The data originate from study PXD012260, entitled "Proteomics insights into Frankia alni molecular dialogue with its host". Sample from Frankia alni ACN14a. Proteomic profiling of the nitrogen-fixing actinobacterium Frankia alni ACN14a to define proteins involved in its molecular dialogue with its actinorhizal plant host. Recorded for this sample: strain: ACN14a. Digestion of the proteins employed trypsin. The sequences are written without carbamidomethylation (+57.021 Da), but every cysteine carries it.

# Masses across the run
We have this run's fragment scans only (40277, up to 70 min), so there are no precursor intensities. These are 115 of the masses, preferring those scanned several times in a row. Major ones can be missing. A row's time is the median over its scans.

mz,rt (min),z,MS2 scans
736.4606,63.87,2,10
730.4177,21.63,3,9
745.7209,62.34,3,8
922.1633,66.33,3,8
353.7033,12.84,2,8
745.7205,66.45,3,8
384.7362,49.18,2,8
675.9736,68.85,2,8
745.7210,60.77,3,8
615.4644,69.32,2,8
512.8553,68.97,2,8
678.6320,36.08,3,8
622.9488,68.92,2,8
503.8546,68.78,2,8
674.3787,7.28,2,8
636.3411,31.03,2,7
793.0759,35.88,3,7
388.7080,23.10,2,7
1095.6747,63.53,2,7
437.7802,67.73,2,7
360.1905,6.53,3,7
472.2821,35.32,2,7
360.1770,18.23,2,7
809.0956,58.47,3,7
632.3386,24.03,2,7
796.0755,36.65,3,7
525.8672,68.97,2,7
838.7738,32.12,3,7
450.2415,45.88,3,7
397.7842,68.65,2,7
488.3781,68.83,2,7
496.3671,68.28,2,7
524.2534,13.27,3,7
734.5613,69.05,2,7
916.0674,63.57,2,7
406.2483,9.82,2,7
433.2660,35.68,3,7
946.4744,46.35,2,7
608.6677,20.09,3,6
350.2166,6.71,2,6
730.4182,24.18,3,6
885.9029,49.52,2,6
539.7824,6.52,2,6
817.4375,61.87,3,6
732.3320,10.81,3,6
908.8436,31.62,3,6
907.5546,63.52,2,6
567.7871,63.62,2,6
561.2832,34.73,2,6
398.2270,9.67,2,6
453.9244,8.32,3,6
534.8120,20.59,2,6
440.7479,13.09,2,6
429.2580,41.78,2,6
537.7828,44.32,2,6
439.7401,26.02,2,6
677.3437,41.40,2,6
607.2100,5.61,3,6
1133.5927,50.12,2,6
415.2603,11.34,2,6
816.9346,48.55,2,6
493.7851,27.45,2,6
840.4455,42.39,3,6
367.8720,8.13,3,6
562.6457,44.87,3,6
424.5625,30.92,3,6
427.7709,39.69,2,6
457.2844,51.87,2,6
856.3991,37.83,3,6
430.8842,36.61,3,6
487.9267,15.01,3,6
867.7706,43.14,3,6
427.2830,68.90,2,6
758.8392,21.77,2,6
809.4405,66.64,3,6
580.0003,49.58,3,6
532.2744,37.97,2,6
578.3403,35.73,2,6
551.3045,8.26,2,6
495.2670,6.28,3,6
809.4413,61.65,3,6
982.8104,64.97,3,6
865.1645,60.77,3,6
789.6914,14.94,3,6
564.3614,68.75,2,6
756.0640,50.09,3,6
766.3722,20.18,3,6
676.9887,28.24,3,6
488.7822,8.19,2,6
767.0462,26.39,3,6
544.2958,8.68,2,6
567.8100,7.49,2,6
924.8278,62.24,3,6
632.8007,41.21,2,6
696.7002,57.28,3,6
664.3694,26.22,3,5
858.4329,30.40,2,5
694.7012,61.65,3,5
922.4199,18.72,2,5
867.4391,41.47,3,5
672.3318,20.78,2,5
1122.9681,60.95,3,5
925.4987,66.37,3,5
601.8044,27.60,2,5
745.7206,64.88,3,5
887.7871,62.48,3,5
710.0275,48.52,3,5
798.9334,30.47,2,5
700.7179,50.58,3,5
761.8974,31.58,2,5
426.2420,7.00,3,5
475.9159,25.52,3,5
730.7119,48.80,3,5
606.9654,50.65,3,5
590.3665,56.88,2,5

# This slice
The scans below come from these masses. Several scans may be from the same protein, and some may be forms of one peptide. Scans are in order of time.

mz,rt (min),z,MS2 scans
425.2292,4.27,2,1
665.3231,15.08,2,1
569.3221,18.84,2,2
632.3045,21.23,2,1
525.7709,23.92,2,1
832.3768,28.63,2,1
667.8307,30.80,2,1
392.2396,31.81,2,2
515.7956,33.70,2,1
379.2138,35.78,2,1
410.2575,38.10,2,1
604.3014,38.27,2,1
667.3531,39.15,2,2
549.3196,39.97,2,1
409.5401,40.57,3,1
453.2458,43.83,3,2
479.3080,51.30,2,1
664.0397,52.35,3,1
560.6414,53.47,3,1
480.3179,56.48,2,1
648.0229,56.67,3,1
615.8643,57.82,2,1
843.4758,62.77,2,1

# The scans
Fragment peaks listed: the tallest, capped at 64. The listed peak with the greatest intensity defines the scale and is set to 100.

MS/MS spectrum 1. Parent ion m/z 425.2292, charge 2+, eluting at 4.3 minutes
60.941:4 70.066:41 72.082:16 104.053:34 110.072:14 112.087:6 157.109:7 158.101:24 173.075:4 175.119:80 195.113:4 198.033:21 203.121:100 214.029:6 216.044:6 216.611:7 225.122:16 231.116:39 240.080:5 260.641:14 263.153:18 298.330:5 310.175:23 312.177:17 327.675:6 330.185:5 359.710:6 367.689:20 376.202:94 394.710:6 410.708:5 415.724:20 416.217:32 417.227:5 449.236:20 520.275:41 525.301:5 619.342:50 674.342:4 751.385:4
Matched peaks:
imm. V	72.082
imm. M	104.053
imm. H	110.072
imm. R-NH3	112.087
y1-H2O	157.109
y1	175.119
a2	203.121
b2	231.116
y4(2+)	260.641
y5(2+)	310.175
y2	312.177
b3	330.185
y6(2+)	359.710
y3	449.236
y4	520.275
y5	619.342
Peptide: MVVAHHR
Estimated confidence: very strong, 99%

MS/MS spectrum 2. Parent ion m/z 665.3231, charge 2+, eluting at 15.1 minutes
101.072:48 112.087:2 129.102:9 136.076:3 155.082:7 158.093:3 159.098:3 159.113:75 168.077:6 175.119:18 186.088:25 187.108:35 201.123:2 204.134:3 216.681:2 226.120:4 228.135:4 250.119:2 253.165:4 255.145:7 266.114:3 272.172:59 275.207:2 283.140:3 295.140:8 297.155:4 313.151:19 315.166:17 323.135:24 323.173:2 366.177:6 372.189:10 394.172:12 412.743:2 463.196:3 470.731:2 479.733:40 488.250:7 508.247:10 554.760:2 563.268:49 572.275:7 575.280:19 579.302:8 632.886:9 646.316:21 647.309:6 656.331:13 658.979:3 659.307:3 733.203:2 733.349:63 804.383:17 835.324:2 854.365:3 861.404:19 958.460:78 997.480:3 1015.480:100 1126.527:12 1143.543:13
Matched peaks:
imm. Q	101.072
imm. R-NH3	112.087
internal GP	155.082
y1-NH3	158.093
a2	159.113
y1	175.119
internal QG	186.088
b2	187.108
internal PGA	226.120
internal VQ	228.135
y2-NH3	255.145
y2	272.172
internal QGP	283.140
b3-H2O	297.155
internal PGAS	313.151
b3	315.166
b4	372.189
y10-H2O(2+)	470.731
y10(2+)	479.733
y4	488.250
y11(2+)	508.247
y12-H2O(2+)	563.268
y12(2+)	572.275
y5	575.280
y6	646.316
y7	733.349
y8	804.383
y9	861.404
y10	958.460
y11-H2O	997.480
y11	1015.480
y12	1143.543
Peptide: SVQGPGASASSEPR
Estimated confidence: very strong, 99%

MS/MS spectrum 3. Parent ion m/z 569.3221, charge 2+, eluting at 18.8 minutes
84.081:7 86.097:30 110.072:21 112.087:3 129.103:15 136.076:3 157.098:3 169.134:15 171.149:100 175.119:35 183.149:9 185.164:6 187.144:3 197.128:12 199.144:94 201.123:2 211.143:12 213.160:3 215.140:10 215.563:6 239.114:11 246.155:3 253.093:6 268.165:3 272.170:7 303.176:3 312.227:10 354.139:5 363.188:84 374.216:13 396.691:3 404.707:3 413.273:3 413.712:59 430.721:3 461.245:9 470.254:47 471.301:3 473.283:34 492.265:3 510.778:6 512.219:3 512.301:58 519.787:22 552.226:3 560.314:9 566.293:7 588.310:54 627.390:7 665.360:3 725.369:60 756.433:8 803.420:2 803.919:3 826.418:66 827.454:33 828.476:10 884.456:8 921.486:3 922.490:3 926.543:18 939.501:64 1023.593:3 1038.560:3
Matched peaks:
imm. L/I	86.097
imm. H	110.072
imm. R-NH3	112.087
a2	171.149
y1	175.119
internal VL-CO	185.164
internal LT-CO	187.144
internal LT-H2O	197.128
b2	199.144
internal VL	213.160
internal LT	215.140
internal TH	239.114
internal HD	253.093
y2	303.176
b3	312.227
internal THD	354.139
y6(2+)	363.188
y3	374.216
y7-H2O(2+)	404.707
b4	413.273
y7(2+)	413.712
y8-H2O(2+)	461.245
y8(2+)	470.254
y4	473.283
y9-H2O(2+)	510.778
y9(2+)	519.787
precursor-H2O(2+)	560.314
y5	588.310
b6	665.360
y6	725.369
y7	826.418
y8-H2O	921.486
y8-H2O+i	922.490
y8	939.501
y9	1038.560
Peptide: VVLTHDVAQR
Estimated confidence: very strong, 99%

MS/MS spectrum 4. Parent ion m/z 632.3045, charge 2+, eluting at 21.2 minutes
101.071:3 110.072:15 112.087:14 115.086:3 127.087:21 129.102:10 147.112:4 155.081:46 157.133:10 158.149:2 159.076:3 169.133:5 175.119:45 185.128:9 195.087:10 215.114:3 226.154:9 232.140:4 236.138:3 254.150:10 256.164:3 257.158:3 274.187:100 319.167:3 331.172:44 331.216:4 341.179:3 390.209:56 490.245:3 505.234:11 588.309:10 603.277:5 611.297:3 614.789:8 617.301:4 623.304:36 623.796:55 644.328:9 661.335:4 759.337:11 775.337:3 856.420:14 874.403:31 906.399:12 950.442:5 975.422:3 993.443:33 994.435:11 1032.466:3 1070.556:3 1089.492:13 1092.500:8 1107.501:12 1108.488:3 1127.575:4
Matched peaks:
imm. R-NH3	112.087
a2	127.087
b2	155.081
internal AS	159.076
y1	175.119
y2-NH3	215.114
a3	226.154
y2	232.140
b3-H2O	236.138
b3	254.150
y3	319.167
y6(2+)	331.172
b4	341.179
y4	390.209
y5	505.234
b6	603.277
precursor-H2O(2+)	623.304
precursor-NH3(2+)	623.796
y6	661.335
y7-NH3	759.337
b8	874.403
y8-NH3	906.399
y9-NH3	993.443
b10	1032.466
b11	1089.492
y10-NH3	1092.500
Peptide: GPVSFDRDASGR
Estimated confidence: very strong, 99%

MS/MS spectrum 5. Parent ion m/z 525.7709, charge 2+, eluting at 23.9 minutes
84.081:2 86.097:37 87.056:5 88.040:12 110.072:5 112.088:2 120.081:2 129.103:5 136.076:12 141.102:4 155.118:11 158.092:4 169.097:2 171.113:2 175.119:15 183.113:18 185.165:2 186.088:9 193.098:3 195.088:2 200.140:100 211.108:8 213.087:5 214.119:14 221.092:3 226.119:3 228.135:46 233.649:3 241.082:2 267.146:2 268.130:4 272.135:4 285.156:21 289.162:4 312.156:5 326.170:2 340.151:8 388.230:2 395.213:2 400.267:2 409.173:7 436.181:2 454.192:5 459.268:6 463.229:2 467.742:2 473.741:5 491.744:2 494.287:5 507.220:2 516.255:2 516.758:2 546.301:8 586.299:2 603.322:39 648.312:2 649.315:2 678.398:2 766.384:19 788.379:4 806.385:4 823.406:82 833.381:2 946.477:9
Matched peaks:
imm. L/I	86.097
a1	87.056
imm. R-NH3	112.088
imm. Y	136.076
y1-NH3	158.092
internal LG	171.113
y1	175.119
internal GY-CO	193.098
a2	200.140
b2-NH3	211.108
internal VN	214.119
internal GY	221.092
b2	228.135
b3-H2O	267.146
b3-NH3	268.130
y2-NH3	272.135
b3	285.156
y2	289.162
y3	388.230
y4	459.268
y5	546.301
y6-NH3	586.299
y6	603.322
y7	766.384
y8-NH3	806.385
y8	823.406
Peptide: NLGYGSAVNR
Estimated confidence: very strong, 99%

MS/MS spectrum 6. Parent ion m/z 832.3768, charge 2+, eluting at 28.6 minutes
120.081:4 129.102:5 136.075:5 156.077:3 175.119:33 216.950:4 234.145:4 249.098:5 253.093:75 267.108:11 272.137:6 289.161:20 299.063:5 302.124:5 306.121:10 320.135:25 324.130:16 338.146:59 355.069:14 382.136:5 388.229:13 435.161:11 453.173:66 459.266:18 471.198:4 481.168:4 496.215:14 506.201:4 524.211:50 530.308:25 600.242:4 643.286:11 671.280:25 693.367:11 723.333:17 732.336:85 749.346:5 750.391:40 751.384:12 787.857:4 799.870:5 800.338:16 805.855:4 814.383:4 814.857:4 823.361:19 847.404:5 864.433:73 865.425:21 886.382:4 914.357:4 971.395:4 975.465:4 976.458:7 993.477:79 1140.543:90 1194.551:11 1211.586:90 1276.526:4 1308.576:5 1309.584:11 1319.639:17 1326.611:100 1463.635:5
Matched peaks:
imm. F	120.081
imm. Y	136.075
y1	175.119
internal EH-H2O	249.098
internal HD	253.093
internal EH	267.108
y2-NH3	272.137
y2	289.161
b3-H2O	320.135
internal HDA	324.130
b3	338.146
internal EHD	382.136
y3	388.229
b4-H2O	435.161
b4	453.173
y4	459.266
internal HDAF	471.198
a5	496.215
b5-H2O	506.201
b5	524.211
y5	530.308
a6	643.286
b6	671.280
y6	693.367
y13-H2O(2+)	723.333
y13(2+)	732.336
y7	750.391
y14-H2O(2+)	787.857
y8-NH3	847.404
y8	864.433
b8	914.357
b9	971.395
y9-H2O	975.465
y9-NH3	976.458
y9	993.477
y10	1140.543
y11-NH3	1194.551
y11	1211.586
b12	1276.526
y12-NH3	1309.584
y12	1326.611
Peptide: AEHDAFENGYAAVNR
Estimated confidence: very strong, 99%

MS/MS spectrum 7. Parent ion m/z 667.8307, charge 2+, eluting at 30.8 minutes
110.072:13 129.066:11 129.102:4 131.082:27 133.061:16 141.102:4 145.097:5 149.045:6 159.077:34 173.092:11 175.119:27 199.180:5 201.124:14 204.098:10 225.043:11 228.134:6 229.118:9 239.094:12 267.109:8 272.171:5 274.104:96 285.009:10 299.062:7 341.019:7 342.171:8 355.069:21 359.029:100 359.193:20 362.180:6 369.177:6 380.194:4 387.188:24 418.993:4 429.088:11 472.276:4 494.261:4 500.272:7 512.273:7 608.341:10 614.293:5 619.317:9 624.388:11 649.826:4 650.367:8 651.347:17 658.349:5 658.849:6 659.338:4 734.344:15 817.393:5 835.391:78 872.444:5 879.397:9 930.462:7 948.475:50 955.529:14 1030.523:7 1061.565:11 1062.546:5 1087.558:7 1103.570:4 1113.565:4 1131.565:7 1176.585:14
Matched peaks:
internal AG	129.066
a2	131.082
y2	133.061
internal TA-CO	145.097
b2	159.077
internal TA	173.092
internal DL-CO	201.124
y3	204.098
internal DL	229.118
b3	274.104
a4	359.193
b4-H2O	369.177
b4	387.188
a5	472.276
b5	500.272
y7	619.317
y8	734.344
y9	835.391
b8	872.444
y10-H2O	930.462
y10	948.475
b10	1030.523
y11	1061.565
a11	1103.570
b11-H2O	1113.565
b11	1131.565
y12	1176.585
Peptide: SADLLTDRGTTAGG
Estimated confidence: very strong, 99%

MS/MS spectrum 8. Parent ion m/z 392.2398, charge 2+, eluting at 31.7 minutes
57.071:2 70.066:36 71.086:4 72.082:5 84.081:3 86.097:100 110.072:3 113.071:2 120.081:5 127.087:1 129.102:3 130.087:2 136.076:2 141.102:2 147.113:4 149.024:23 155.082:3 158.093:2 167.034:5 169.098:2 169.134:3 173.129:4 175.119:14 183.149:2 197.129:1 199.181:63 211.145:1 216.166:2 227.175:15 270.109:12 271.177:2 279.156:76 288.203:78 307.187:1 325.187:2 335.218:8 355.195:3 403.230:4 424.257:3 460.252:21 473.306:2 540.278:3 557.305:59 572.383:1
Matched peaks:
imm. P	70.066
imm. L/I	86.097
internal PG-CO	127.087
internal PG	155.082
y1-NH3	158.093
y1	175.119
internal LP-CO	183.149
a2	199.181
internal LP	211.145
b2	227.175
internal PGD	270.109
y2-NH3	271.177
y5(2+)	279.156
y2	288.203
y3	403.230
y4	460.252
y5-NH3	540.278
y5	557.305
Peptide: ILPGDIR
Estimated confidence: very strong, 99%

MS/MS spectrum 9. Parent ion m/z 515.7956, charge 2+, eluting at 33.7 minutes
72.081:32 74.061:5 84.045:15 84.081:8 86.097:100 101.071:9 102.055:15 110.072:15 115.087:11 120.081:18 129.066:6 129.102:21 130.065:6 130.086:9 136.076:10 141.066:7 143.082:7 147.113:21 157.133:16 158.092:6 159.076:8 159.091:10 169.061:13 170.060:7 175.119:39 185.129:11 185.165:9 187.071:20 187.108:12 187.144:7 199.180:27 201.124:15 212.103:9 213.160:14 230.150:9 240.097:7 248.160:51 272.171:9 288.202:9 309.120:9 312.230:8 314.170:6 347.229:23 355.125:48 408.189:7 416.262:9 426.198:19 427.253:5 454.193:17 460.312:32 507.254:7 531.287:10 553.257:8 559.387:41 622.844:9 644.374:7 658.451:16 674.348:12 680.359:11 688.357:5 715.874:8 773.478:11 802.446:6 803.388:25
Matched peaks:
imm. V	72.081
imm. T	74.061
imm. E-H2O	84.045
imm. K-NH3	84.081
imm. L/I	86.097
internal GA-CO	101.071
a1	102.055
internal GA	129.066
y1-H2O	129.102
y1-NH3	130.086
y1	147.113
a2	159.076
b2-H2O	169.061
internal VL-CO	185.165
b2	187.071
internal VT	201.124
internal VL	213.160
y2-H2O	230.150
b3-H2O	240.097
y2	248.160
internal VVL	312.230
internal DVV	314.170
y3	347.229
b4-H2O	355.125
internal DVVL	427.253
b5-H2O	454.193
y4	460.312
b6-H2O	553.257
y5	559.387
y6	658.451
y7	773.478
Peptide: EGADVVLVTK
Estimated confidence: strong, 90%

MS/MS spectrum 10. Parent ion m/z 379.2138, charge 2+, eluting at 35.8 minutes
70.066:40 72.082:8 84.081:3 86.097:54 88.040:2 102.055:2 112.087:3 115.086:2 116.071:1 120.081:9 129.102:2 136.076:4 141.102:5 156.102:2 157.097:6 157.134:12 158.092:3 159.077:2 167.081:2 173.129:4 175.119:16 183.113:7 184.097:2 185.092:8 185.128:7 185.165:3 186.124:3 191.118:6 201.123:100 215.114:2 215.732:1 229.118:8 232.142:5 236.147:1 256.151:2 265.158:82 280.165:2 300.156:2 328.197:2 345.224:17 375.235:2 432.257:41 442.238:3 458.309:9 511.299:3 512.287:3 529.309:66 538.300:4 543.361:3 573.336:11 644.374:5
Matched peaks:
imm. P	70.066
imm. L/I	86.097
a1	88.040
imm. R-NH3	112.087
internal PS-CO	157.097
y1-NH3	158.092
internal PS-H2O	167.081
y1	175.119
internal PS	185.092
a2	201.123
y2-NH3	215.114
b2	229.118
y2	232.142
y5-H2O(2+)	256.151
y5(2+)	265.158
y3-NH3	328.197
y3	345.224
y4	432.257
y5-H2O	511.299
y5-NH3	512.287
y5	529.309
Peptide: DLPSLGR
Estimated confidence: very strong, 99%

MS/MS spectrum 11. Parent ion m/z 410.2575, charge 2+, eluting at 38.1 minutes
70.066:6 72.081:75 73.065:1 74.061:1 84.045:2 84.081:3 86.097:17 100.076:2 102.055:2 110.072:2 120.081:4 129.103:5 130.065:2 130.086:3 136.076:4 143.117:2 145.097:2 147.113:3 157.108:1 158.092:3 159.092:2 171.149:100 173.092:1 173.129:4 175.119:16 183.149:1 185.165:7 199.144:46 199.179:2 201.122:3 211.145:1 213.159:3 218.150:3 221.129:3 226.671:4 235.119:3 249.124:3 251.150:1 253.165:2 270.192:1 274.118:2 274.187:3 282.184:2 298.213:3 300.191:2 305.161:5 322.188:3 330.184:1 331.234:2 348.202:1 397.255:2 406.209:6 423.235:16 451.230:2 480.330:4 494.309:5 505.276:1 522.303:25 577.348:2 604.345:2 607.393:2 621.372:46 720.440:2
Matched peaks:
imm. V	72.081
imm. T	74.061
imm. F	120.081
y1-H2O	157.108
y1-NH3	158.092
a2	171.149
internal VT-CO	173.129
y1	175.119
b2	199.144
internal VT	201.122
internal TF-CO	221.129
internal TF	249.124
b3	298.213
internal VVT	300.191
y2-NH3	305.161
y2	322.188
y3-NH3	406.209
y3	423.235
y4-NH3	505.276
y4	522.303
y5-NH3	604.345
y5	621.372
y6	720.440
Peptide: VVVVTFR
Estimated confidence: very strong, 99%

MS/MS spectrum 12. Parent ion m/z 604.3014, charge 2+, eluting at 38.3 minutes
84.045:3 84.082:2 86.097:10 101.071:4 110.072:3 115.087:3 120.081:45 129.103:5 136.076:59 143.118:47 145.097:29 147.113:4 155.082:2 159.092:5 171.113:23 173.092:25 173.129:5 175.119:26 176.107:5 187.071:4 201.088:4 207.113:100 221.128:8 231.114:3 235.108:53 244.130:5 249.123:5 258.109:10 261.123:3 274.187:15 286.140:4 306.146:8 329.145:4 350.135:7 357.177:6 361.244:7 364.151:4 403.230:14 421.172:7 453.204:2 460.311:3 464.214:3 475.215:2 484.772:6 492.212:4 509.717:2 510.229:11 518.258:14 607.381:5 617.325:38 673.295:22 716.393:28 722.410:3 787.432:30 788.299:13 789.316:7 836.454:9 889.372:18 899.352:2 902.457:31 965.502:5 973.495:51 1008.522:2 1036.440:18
Matched peaks:
imm. E-H2O	84.045
imm. Y	136.076
y1	175.119
internal AD	187.071
a2	207.113
b2	235.108
internal ADA	258.109
y2	274.187
internal DAV	286.140
b3	306.146
internal YAD	350.135
internal ADAV	357.177
y3	403.230
b4	421.172
a5	464.214
b5	492.212
y4	518.258
y5	617.325
y6	716.393
y7	787.432
y8	902.457
y9	973.495
Peptide: AYADAVVDEVR
Estimated confidence: very strong, 99%
Probable second peptide in the scan: AVFTDYGYDR, 2+, precursor 603.77. Ions: b2 171.113, y4 510.229, y5 673.295, y7 889.372, y8 1036.440

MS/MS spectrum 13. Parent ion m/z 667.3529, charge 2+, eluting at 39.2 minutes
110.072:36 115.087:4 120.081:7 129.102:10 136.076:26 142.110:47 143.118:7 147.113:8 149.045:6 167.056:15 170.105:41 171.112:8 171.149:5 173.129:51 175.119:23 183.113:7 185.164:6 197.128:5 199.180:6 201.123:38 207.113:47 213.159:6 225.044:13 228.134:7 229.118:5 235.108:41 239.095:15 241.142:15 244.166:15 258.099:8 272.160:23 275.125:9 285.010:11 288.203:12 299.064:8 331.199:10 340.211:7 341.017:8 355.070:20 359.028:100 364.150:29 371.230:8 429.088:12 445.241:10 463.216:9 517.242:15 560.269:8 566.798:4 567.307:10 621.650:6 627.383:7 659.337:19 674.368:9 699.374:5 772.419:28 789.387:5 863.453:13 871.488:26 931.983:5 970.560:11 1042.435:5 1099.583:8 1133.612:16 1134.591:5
Matched peaks:
y1-H2O	129.102
imm. Y	136.076
y1	147.113
a2	207.113
b2	235.108
y2	244.166
y3	331.199
b3	364.150
y4	445.241
b4	463.216
y5	560.269
y6	659.337
y7	772.419
y8	871.488
y9	970.560
Peptide: AYEVVIVDNSPK
Estimated confidence: very strong, 99%

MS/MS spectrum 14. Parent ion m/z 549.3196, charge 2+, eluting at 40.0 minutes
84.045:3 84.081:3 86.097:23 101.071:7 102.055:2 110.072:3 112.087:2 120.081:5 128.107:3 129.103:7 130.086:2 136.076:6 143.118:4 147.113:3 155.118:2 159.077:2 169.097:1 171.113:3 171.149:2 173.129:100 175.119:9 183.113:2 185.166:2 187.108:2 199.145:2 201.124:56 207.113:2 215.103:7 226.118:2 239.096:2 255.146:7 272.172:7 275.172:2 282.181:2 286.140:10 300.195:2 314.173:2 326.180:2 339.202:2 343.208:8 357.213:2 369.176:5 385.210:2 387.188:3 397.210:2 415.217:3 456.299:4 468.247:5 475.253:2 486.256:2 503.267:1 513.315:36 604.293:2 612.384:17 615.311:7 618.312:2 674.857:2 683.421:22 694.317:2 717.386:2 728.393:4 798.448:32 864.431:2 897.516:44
Matched peaks:
imm. L/I	86.097
imm. R-NH3	112.087
internal AV-CO	143.118
internal AP	169.097
internal AV	171.113
internal VV-CO	171.149
a2	173.129
y1	175.119
b2-H2O	183.113
internal VD-CO	187.108
internal VV	199.145
b2	201.124
internal VD	215.103
y2-NH3	255.146
y2	272.172
b3-H2O	282.181
internal VDA	286.140
b3	300.195
internal VVD	314.173
y3-NH3	326.180
internal GLAP	339.202
y3	343.208
internal VVDA	385.210
b4-H2O	397.210
b4	415.217
b5-H2O	468.247
b5	486.256
y5	513.315
y6	612.384
y7	683.421
y8	798.448
y9	897.516
Peptide: TVVDAVGLAPR
Estimated confidence: very strong, 99%
Probable second peptide in the scan: RLETDLAQLEAEGAK, 3+, precursor 548.62. Ions: y1 147.113, y3 275.172, y5 475.253, y6 604.293, b5 615.311, b6 728.393

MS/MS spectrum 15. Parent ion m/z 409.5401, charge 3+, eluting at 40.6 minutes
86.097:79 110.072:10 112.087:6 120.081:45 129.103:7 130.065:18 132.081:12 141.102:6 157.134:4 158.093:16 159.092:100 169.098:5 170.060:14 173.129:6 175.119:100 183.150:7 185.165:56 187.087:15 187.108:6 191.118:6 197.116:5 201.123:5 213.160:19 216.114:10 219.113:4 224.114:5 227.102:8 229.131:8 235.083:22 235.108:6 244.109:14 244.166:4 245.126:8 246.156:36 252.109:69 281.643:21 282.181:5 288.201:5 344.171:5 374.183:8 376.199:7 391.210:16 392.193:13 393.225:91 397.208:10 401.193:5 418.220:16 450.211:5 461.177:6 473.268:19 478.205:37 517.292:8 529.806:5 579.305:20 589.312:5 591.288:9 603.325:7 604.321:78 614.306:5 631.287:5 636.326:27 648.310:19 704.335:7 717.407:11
Matched peaks:
imm. L/I	86.097
imm. H	110.072
imm. R-NH3	112.087
imm. F	120.081
y1-NH3	158.093
imm. W	159.092
y1	175.119
internal FA-CO	191.118
y3(2+)	197.116
internal GW-CO	216.114
internal FA	219.113
a2	224.114
internal PE	227.102
y2-NH3	229.131
b2-NH3	235.083
internal GW	244.109
y2	246.156
b2	252.109
y4-NH3(2+)	281.643
y3-NH3	376.199
y3	393.225
internal PELG	397.208
a4	450.211
b4-NH3	461.177
b4	478.205
y4	579.305
b5	591.288
b6-NH3	631.287
y5	636.326
b6	648.310
Peptide: NHPELGWFAR
Estimated confidence: very strong, 99%
Probable second peptide in the scan: VLSVWGR, 2+, precursor 408.74. Ions: b2 213.160, y3 418.220, y4 517.292, y5 604.321, y6 717.407

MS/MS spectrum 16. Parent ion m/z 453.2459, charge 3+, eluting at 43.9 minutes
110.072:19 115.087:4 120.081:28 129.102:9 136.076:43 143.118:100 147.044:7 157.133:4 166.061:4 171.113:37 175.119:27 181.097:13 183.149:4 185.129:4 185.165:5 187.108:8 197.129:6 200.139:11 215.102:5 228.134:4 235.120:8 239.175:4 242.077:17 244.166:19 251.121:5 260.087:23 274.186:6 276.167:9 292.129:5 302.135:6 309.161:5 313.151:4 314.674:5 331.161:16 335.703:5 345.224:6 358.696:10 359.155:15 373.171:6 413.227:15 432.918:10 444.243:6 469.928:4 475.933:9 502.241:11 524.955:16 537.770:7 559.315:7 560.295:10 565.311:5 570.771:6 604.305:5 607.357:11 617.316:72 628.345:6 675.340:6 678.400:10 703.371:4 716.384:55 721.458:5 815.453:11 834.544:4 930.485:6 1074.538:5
Matched peaks:
imm. H	110.072
imm. F	120.081
a2	143.118
b2	171.113
y1	175.119
internal DV-CO	187.108
internal DV	215.102
internal GSD-H2O	242.077
internal GSD	260.087
y2	276.167
internal SDV	302.135
y5(2+)	309.161
y6(2+)	358.696
internal GSDV	359.155
internal LGSD	373.171
y3	413.227
y10(2+)	537.770
y4	560.295
y5	617.316
y6	716.384
y7	815.453
y8	930.485
y10	1074.538
Peptide: GLLGSDVVGFHTR
Estimated confidence: very strong, 99%

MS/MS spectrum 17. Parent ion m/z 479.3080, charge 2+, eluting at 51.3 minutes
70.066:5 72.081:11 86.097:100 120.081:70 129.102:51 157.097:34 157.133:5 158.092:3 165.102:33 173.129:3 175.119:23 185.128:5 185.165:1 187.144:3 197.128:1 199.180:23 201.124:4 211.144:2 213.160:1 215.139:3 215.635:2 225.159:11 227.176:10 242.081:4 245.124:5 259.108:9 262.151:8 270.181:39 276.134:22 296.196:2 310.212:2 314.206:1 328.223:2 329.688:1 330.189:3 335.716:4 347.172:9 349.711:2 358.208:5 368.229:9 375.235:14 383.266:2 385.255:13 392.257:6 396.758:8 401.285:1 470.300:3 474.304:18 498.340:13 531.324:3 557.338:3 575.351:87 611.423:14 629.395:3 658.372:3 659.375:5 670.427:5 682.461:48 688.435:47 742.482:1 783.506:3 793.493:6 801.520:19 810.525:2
Matched peaks:
imm. V	72.081
imm. L/I	86.097
a2	129.102
b2	157.097
y1-NH3	158.092
internal TV-CO	173.129
y1	175.119
internal VL-CO	185.165
internal LT-CO	187.144
internal LT-H2O	197.128
internal LL-CO	199.180
internal TV	201.124
internal VL	213.160
internal LT	215.139
internal LL	227.176
y2-NH3	245.124
y2	262.151
b3	270.181
internal LTV-H2O	296.196
internal LLT-H2O	310.212
internal LTV	314.206
internal LLT	328.223
y6-H2O(2+)	335.716
y3-NH3	358.208
y3	375.235
b4	383.266
y7-H2O(2+)	392.257
precursor-H2O(2+)	470.300
y4	474.304
y5-H2O	557.338
y5	575.351
y6-H2O	670.427
y6	688.435
y7	801.520
Peptide: GVLLTVLSR
Estimated confidence: very strong, 99%
Probable second peptide in the scan: FQAILPLR, 2+, precursor 479.30. Ions: b2 276.134, b3 347.172, y3 385.255, y4 498.340, y5 611.423, y6 682.461, y7 810.525

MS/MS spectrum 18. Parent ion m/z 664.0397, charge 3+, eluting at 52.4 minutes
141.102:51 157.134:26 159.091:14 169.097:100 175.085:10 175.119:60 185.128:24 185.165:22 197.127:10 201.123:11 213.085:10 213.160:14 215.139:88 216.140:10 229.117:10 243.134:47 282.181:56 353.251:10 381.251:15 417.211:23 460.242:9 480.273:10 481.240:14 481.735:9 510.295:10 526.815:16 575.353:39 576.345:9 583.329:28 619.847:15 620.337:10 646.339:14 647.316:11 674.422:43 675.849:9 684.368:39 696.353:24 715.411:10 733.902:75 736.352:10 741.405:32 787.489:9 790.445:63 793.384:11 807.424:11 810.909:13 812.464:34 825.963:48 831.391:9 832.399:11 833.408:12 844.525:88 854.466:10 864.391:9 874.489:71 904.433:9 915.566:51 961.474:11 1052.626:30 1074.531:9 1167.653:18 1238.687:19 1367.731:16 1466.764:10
Matched peaks:
internal PA-CO	141.102
internal AI-CO	157.134
internal PA	169.097
y1	175.119
internal AI	185.128
internal IV-CO	185.165
internal TV	201.123
internal IV	213.160
a2	215.139
a2+i	216.140
internal VE	229.117
b2	243.134
internal PAI	282.181
internal PAIV	381.251
internal PAIVE	510.295
y10(2+)	526.815
y5	575.353
y17(3+)	583.329
y12(2+)	619.847
y6	674.422
y13-NH3(2+)	675.849
y13(2+)	684.368
y14(2+)	733.902
y15(2+)	790.445
y16(2+)	825.963
y8	844.525
y17(2+)	874.489
y9	915.566
y10	1052.626
y11	1167.653
y12	1238.687
y13	1367.731
Peptide: LEPAIVEADHAGIVSTVLR
Estimated confidence: very strong, 99%

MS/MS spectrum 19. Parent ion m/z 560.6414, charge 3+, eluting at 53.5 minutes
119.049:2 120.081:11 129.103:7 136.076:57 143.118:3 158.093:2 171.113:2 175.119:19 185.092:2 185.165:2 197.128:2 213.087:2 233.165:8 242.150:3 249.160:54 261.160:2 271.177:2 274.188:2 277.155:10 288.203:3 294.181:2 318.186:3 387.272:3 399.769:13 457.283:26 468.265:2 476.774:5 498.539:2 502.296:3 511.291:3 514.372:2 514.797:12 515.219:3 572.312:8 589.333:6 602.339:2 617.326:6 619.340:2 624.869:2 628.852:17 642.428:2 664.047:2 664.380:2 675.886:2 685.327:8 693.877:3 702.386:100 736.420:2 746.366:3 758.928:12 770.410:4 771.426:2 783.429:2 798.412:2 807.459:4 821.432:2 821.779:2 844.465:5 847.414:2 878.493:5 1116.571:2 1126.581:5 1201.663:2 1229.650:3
Matched peaks:
imm. F	120.081
imm. Y	136.076
y1-NH3	158.093
y1	175.119
internal IF-CO	233.165
internal QL	242.150
a2	249.160
internal IF	261.160
y2-NH3	271.177
b2	277.155
y2	288.203
y6(2+)	399.769
y7(2+)	457.283
y4	514.372
y8(2+)	514.797
internal DDRQ	515.219
y9(2+)	572.312
y10(2+)	628.852
y5	642.428
y11-NH3(2+)	693.877
y11(2+)	702.386
y12(2+)	758.928
y9-NH3	1126.581
Peptide: YIFLDDDRQLILR
Estimated confidence: very strong, 99%

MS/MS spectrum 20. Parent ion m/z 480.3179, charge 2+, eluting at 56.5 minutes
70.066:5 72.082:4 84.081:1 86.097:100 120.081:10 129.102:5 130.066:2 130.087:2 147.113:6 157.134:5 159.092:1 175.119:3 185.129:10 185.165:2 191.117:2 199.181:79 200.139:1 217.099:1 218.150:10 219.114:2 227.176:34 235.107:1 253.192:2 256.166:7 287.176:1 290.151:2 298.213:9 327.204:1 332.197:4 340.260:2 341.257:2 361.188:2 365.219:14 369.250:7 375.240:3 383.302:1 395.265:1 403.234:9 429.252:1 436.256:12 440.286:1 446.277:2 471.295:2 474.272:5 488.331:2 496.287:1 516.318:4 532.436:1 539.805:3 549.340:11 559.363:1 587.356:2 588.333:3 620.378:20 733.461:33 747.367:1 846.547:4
Matched peaks:
imm. K-NH3	84.081
imm. L/I	86.097
imm. F	120.081
y1-H2O	129.102
y1-NH3	130.087
y1	147.113
internal LA-CO	157.134
internal LA	185.129
internal AF-CO	191.117
a2	199.181
y2-H2O	200.139
y2	218.150
internal AF	219.114
b2	227.176
internal ALA	256.166
internal AFA	290.151
internal LLA	298.213
internal LAF	332.197
b3	340.260
y3	365.219
internal LALA	369.250
internal ALAF	403.234
y4	436.256
y5	549.340
y6	620.378
y7	733.461
y8	846.547
Peptide: LLLALAFAK
Estimated confidence: very strong, 99%

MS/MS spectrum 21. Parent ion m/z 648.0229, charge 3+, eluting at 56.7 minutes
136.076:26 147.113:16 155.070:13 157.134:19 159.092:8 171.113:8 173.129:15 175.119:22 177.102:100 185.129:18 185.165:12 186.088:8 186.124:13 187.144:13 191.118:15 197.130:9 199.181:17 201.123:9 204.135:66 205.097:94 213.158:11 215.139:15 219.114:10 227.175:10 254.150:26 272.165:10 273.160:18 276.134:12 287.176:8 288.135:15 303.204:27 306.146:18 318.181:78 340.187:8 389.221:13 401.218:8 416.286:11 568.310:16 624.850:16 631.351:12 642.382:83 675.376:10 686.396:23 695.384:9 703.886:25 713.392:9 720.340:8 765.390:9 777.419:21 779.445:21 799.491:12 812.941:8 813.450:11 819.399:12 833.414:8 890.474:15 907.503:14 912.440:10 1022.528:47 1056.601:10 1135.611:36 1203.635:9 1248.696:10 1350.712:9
Matched peaks:
y1	147.113
internal LA-CO	157.134
a2	177.102
internal LA	185.129
internal LV-CO	185.165
y2-H2O	186.124
internal TL-CO	187.144
internal AF-CO	191.118
internal TL-H2O	197.130
internal LL-CO	199.181
y2	204.135
b2	205.097
internal LV	213.158
internal TL	215.139
internal AF	219.114
internal LL	227.175
internal AFG	276.134
internal FGT-H2O	288.135
y3	303.204
internal FGT	306.146
b3	318.181
internal PEL	340.187
b4	389.221
y4	416.286
y10(2+)	568.310
y11(2+)	624.850
y6	642.382
y12(2+)	675.376
y13(2+)	703.886
y14(2+)	777.419
y7	779.445
y15(2+)	812.941
y15(2+)+i	813.450
y8-NH3	890.474
y8	907.503
y9	1022.528
y10	1135.611
y11	1248.696
Peptide: GFLAFGTLLDQHPELVGK
Estimated confidence: strong, 90%

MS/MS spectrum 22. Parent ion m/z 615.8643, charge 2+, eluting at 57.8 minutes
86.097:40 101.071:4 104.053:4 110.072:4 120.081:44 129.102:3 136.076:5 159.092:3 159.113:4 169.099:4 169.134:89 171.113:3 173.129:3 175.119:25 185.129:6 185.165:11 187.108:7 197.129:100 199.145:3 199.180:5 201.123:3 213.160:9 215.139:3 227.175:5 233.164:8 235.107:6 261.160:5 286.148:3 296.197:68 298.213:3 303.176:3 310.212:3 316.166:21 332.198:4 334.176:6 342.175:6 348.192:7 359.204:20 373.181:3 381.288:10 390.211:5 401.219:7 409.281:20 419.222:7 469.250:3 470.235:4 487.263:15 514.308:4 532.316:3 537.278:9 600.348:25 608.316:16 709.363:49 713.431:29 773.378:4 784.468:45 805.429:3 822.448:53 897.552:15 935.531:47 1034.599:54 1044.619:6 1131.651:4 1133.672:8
Matched peaks:
imm. L/I	86.097
imm. Q	101.071
imm. F	120.081
a2	159.113
b2-H2O	169.099
y1	175.119
b2	187.108
internal LAL	298.213
b3-H2O	316.166
internal FLA	332.198
b3	334.176
y3-NH3	342.175
internal SFL	348.192
y3	359.204
y4-H2O	469.250
y4-NH3	470.235
y4	487.263
y5	600.348
y6	713.431
y7	784.468
y8	897.552
y9	1044.619
y10	1131.651
Peptide: VSFLALLQPSR
Estimated confidence: very strong, 99%

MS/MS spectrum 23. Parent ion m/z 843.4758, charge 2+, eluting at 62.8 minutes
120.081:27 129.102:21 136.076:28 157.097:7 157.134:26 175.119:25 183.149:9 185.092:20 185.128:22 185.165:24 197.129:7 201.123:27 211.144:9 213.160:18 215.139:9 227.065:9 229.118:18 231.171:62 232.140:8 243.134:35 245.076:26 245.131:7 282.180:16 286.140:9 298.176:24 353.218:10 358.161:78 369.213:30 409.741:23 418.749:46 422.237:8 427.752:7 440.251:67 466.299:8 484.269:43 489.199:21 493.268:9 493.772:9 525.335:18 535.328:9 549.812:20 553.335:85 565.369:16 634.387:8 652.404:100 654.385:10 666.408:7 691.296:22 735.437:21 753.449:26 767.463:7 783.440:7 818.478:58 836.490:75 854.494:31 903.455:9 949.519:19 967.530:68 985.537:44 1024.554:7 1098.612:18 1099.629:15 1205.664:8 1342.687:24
Matched peaks:
a2	157.097
internal IA-CO	157.134
internal PI-CO	183.149
b2	185.092
internal IA	185.128
internal VT	201.123
internal PI	211.144
y2-H2O	213.160
internal LE-CO	215.139
internal ED-H2O	227.065
internal DL	229.118
y2	231.171
internal LE	243.134
internal ED	245.076
internal ML	245.131
internal PIA	282.180
b3	298.176
internal PIAA	353.218
internal LED	358.161
b4	369.213
b5-H2O	422.237
b5	440.251
internal PIAAL	466.299
internal MLED	489.199
a6	525.335
b6-H2O	535.328
b6	553.335
internal PIAALV	565.369
b7-H2O	634.387
b7	652.404
b8-H2O	735.437
b8	753.449
b9-H2O	836.490
b9	854.494
b10-H2O	967.530
b10	985.537
b11	1098.612
b13	1342.687
Peptide: SPIAALVTTMLEDLVL
Estimated confidence: very strong, 99%

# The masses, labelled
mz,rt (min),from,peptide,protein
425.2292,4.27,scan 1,MVVAHHR,"dTDP-Rha:a-D-GlcNAc-diphosphoryl polyprenol, a-3-L-rhamnosyl transferase (Q0RRA5)"
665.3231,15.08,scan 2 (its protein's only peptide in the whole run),SVQGPGASASSEPR,Alanine racemase (Q0RRN1) (rests on one peptide)
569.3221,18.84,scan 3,VVLTHDVAQR,Phosphate starvation-induced protein PhoH (Q0RCJ9)
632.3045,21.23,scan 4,GPVSFDRDASGR,"Alpha,alpha-trehalose-phosphate synthase [UDP-forming] 1 (Trehalose-6-phosphate synthase) (UDP-glucose-glucosephosphate glucosyltransferase) (Q0RNF6)"
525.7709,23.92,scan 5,NLGYGSAVNR,"dTDP-Rha:a-D-GlcNAc-diphosphoryl polyprenol, a-3-L-rhamnosyl transferase (Q0RRA5)"
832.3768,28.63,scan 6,AEHDAFENGYAAVNR,"Alpha,alpha-trehalose-phosphate synthase [UDP-forming] 1 (Trehalose-6-phosphate synthase) (UDP-glucose-glucosephosphate glucosyltransferase) (Q0RNF6)"
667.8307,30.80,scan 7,SADLLTDRGTTAGG,"dTDP-Rha:a-D-GlcNAc-diphosphoryl polyprenol, a-3-L-rhamnosyl transferase (Q0RRA5)"
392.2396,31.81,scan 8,ILPGDIR,"Alpha,alpha-trehalose-phosphate synthase [UDP-forming] 1 (Trehalose-6-phosphate synthase) (UDP-glucose-glucosephosphate glucosyltransferase) (Q0RNF6)"
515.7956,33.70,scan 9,EGADVVLVTK,Phosphate starvation-induced protein PhoH (Q0RCJ9)
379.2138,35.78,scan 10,DLPSLGR,"dTDP-Rha:a-D-GlcNAc-diphosphoryl polyprenol, a-3-L-rhamnosyl transferase (Q0RRA5)"
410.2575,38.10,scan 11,VVVVTFR,"dTDP-Rha:a-D-GlcNAc-diphosphoryl polyprenol, a-3-L-rhamnosyl transferase (Q0RRA5)"
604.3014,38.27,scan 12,AYADAVVDEVR,"Alpha,alpha-trehalose-phosphate synthase [UDP-forming] 1 (Trehalose-6-phosphate synthase) (UDP-glucose-glucosephosphate glucosyltransferase) (Q0RNF6)"
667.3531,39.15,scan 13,AYEVVIVDNSPK,"dTDP-Rha:a-D-GlcNAc-diphosphoryl polyprenol, a-3-L-rhamnosyl transferase (Q0RRA5)"
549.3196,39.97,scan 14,TVVDAVGLAPR,"Transport protein of outer membrane lipoproteins (ABC superfamily, atp_bind) (Partial match) (Q0RLU6)"
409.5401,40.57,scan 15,NHPELGWFAR,Phosphate starvation-induced protein PhoH (Q0RCJ9)
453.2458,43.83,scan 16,GLLGSDVVGFHTR,"Alpha,alpha-trehalose-phosphate synthase [UDP-forming] 1 (Trehalose-6-phosphate synthase) (UDP-glucose-glucosephosphate glucosyltransferase) (Q0RNF6)"
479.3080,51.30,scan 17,GVLLTVLSR,Phosphate starvation-induced protein PhoH (Q0RCJ9)
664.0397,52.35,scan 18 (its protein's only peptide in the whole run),LEPAIVEADHAGIVSTVLR,Lipoprotein (Q0RR64) (rests on one peptide)
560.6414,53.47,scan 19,YIFLDDDRQLILR,"Alpha,alpha-trehalose-phosphate synthase [UDP-forming] 1 (Trehalose-6-phosphate synthase) (UDP-glucose-glucosephosphate glucosyltransferase) (Q0RNF6)"
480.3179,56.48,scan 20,LLLALAFAK,"dTDP-Rha:a-D-GlcNAc-diphosphoryl polyprenol, a-3-L-rhamnosyl transferase (Q0RRA5)"
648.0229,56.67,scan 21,GFLAFGTLLDQHPELVGK,"Alpha,alpha-trehalose-phosphate synthase [UDP-forming] 1 (Trehalose-6-phosphate synthase) (UDP-glucose-glucosephosphate glucosyltransferase) (Q0RNF6)"
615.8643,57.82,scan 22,VSFLALLQPSR,"Alpha,alpha-trehalose-phosphate synthase [UDP-forming] 1 (Trehalose-6-phosphate synthase) (UDP-glucose-glucosephosphate glucosyltransferase) (Q0RNF6)"
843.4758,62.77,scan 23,SPIAALVTTMLEDLVL,Phosphate starvation-induced protein PhoH (Q0RCJ9)

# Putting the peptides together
- Scans 1, 5, 7, 10, 11, 13 and 20: 7 peptides of dTDP-Rha:a-D-GlcNAc-diphosphoryl polyprenol, a-3-L-rhamnosyl transferase (FRAAL1254, Q0RRA5). These scans cover residues 22-28, 47-58, 80-89, 146-152, 252-258, 288-296 and 306-319 of its 319 residues.
- Scans 3, 9, 15, 17 and 23: 5 peptides of Phosphate starvation-induced protein PhoH (FRAAL6202, Q0RCJ9). These scans cover residues 42-51, 114-123, 356-364, 371-380 and 415-430 of its 430 residues.
- Scans 4, 6, 8, 12, 16, 19, 21 and 22: 8 peptides of Alpha,alpha-trehalose-phosphate synthase [UDP-forming] 1 (Trehalose-6-phosphate synthase) (UDP-glucose-glucosephosphate glucosyltransferase) (FRAAL2283, Q0RNF6). These scans cover residues 18-29, 138-163, 210-216, 222-234, 298-310 and 323-351 of its 506 residues.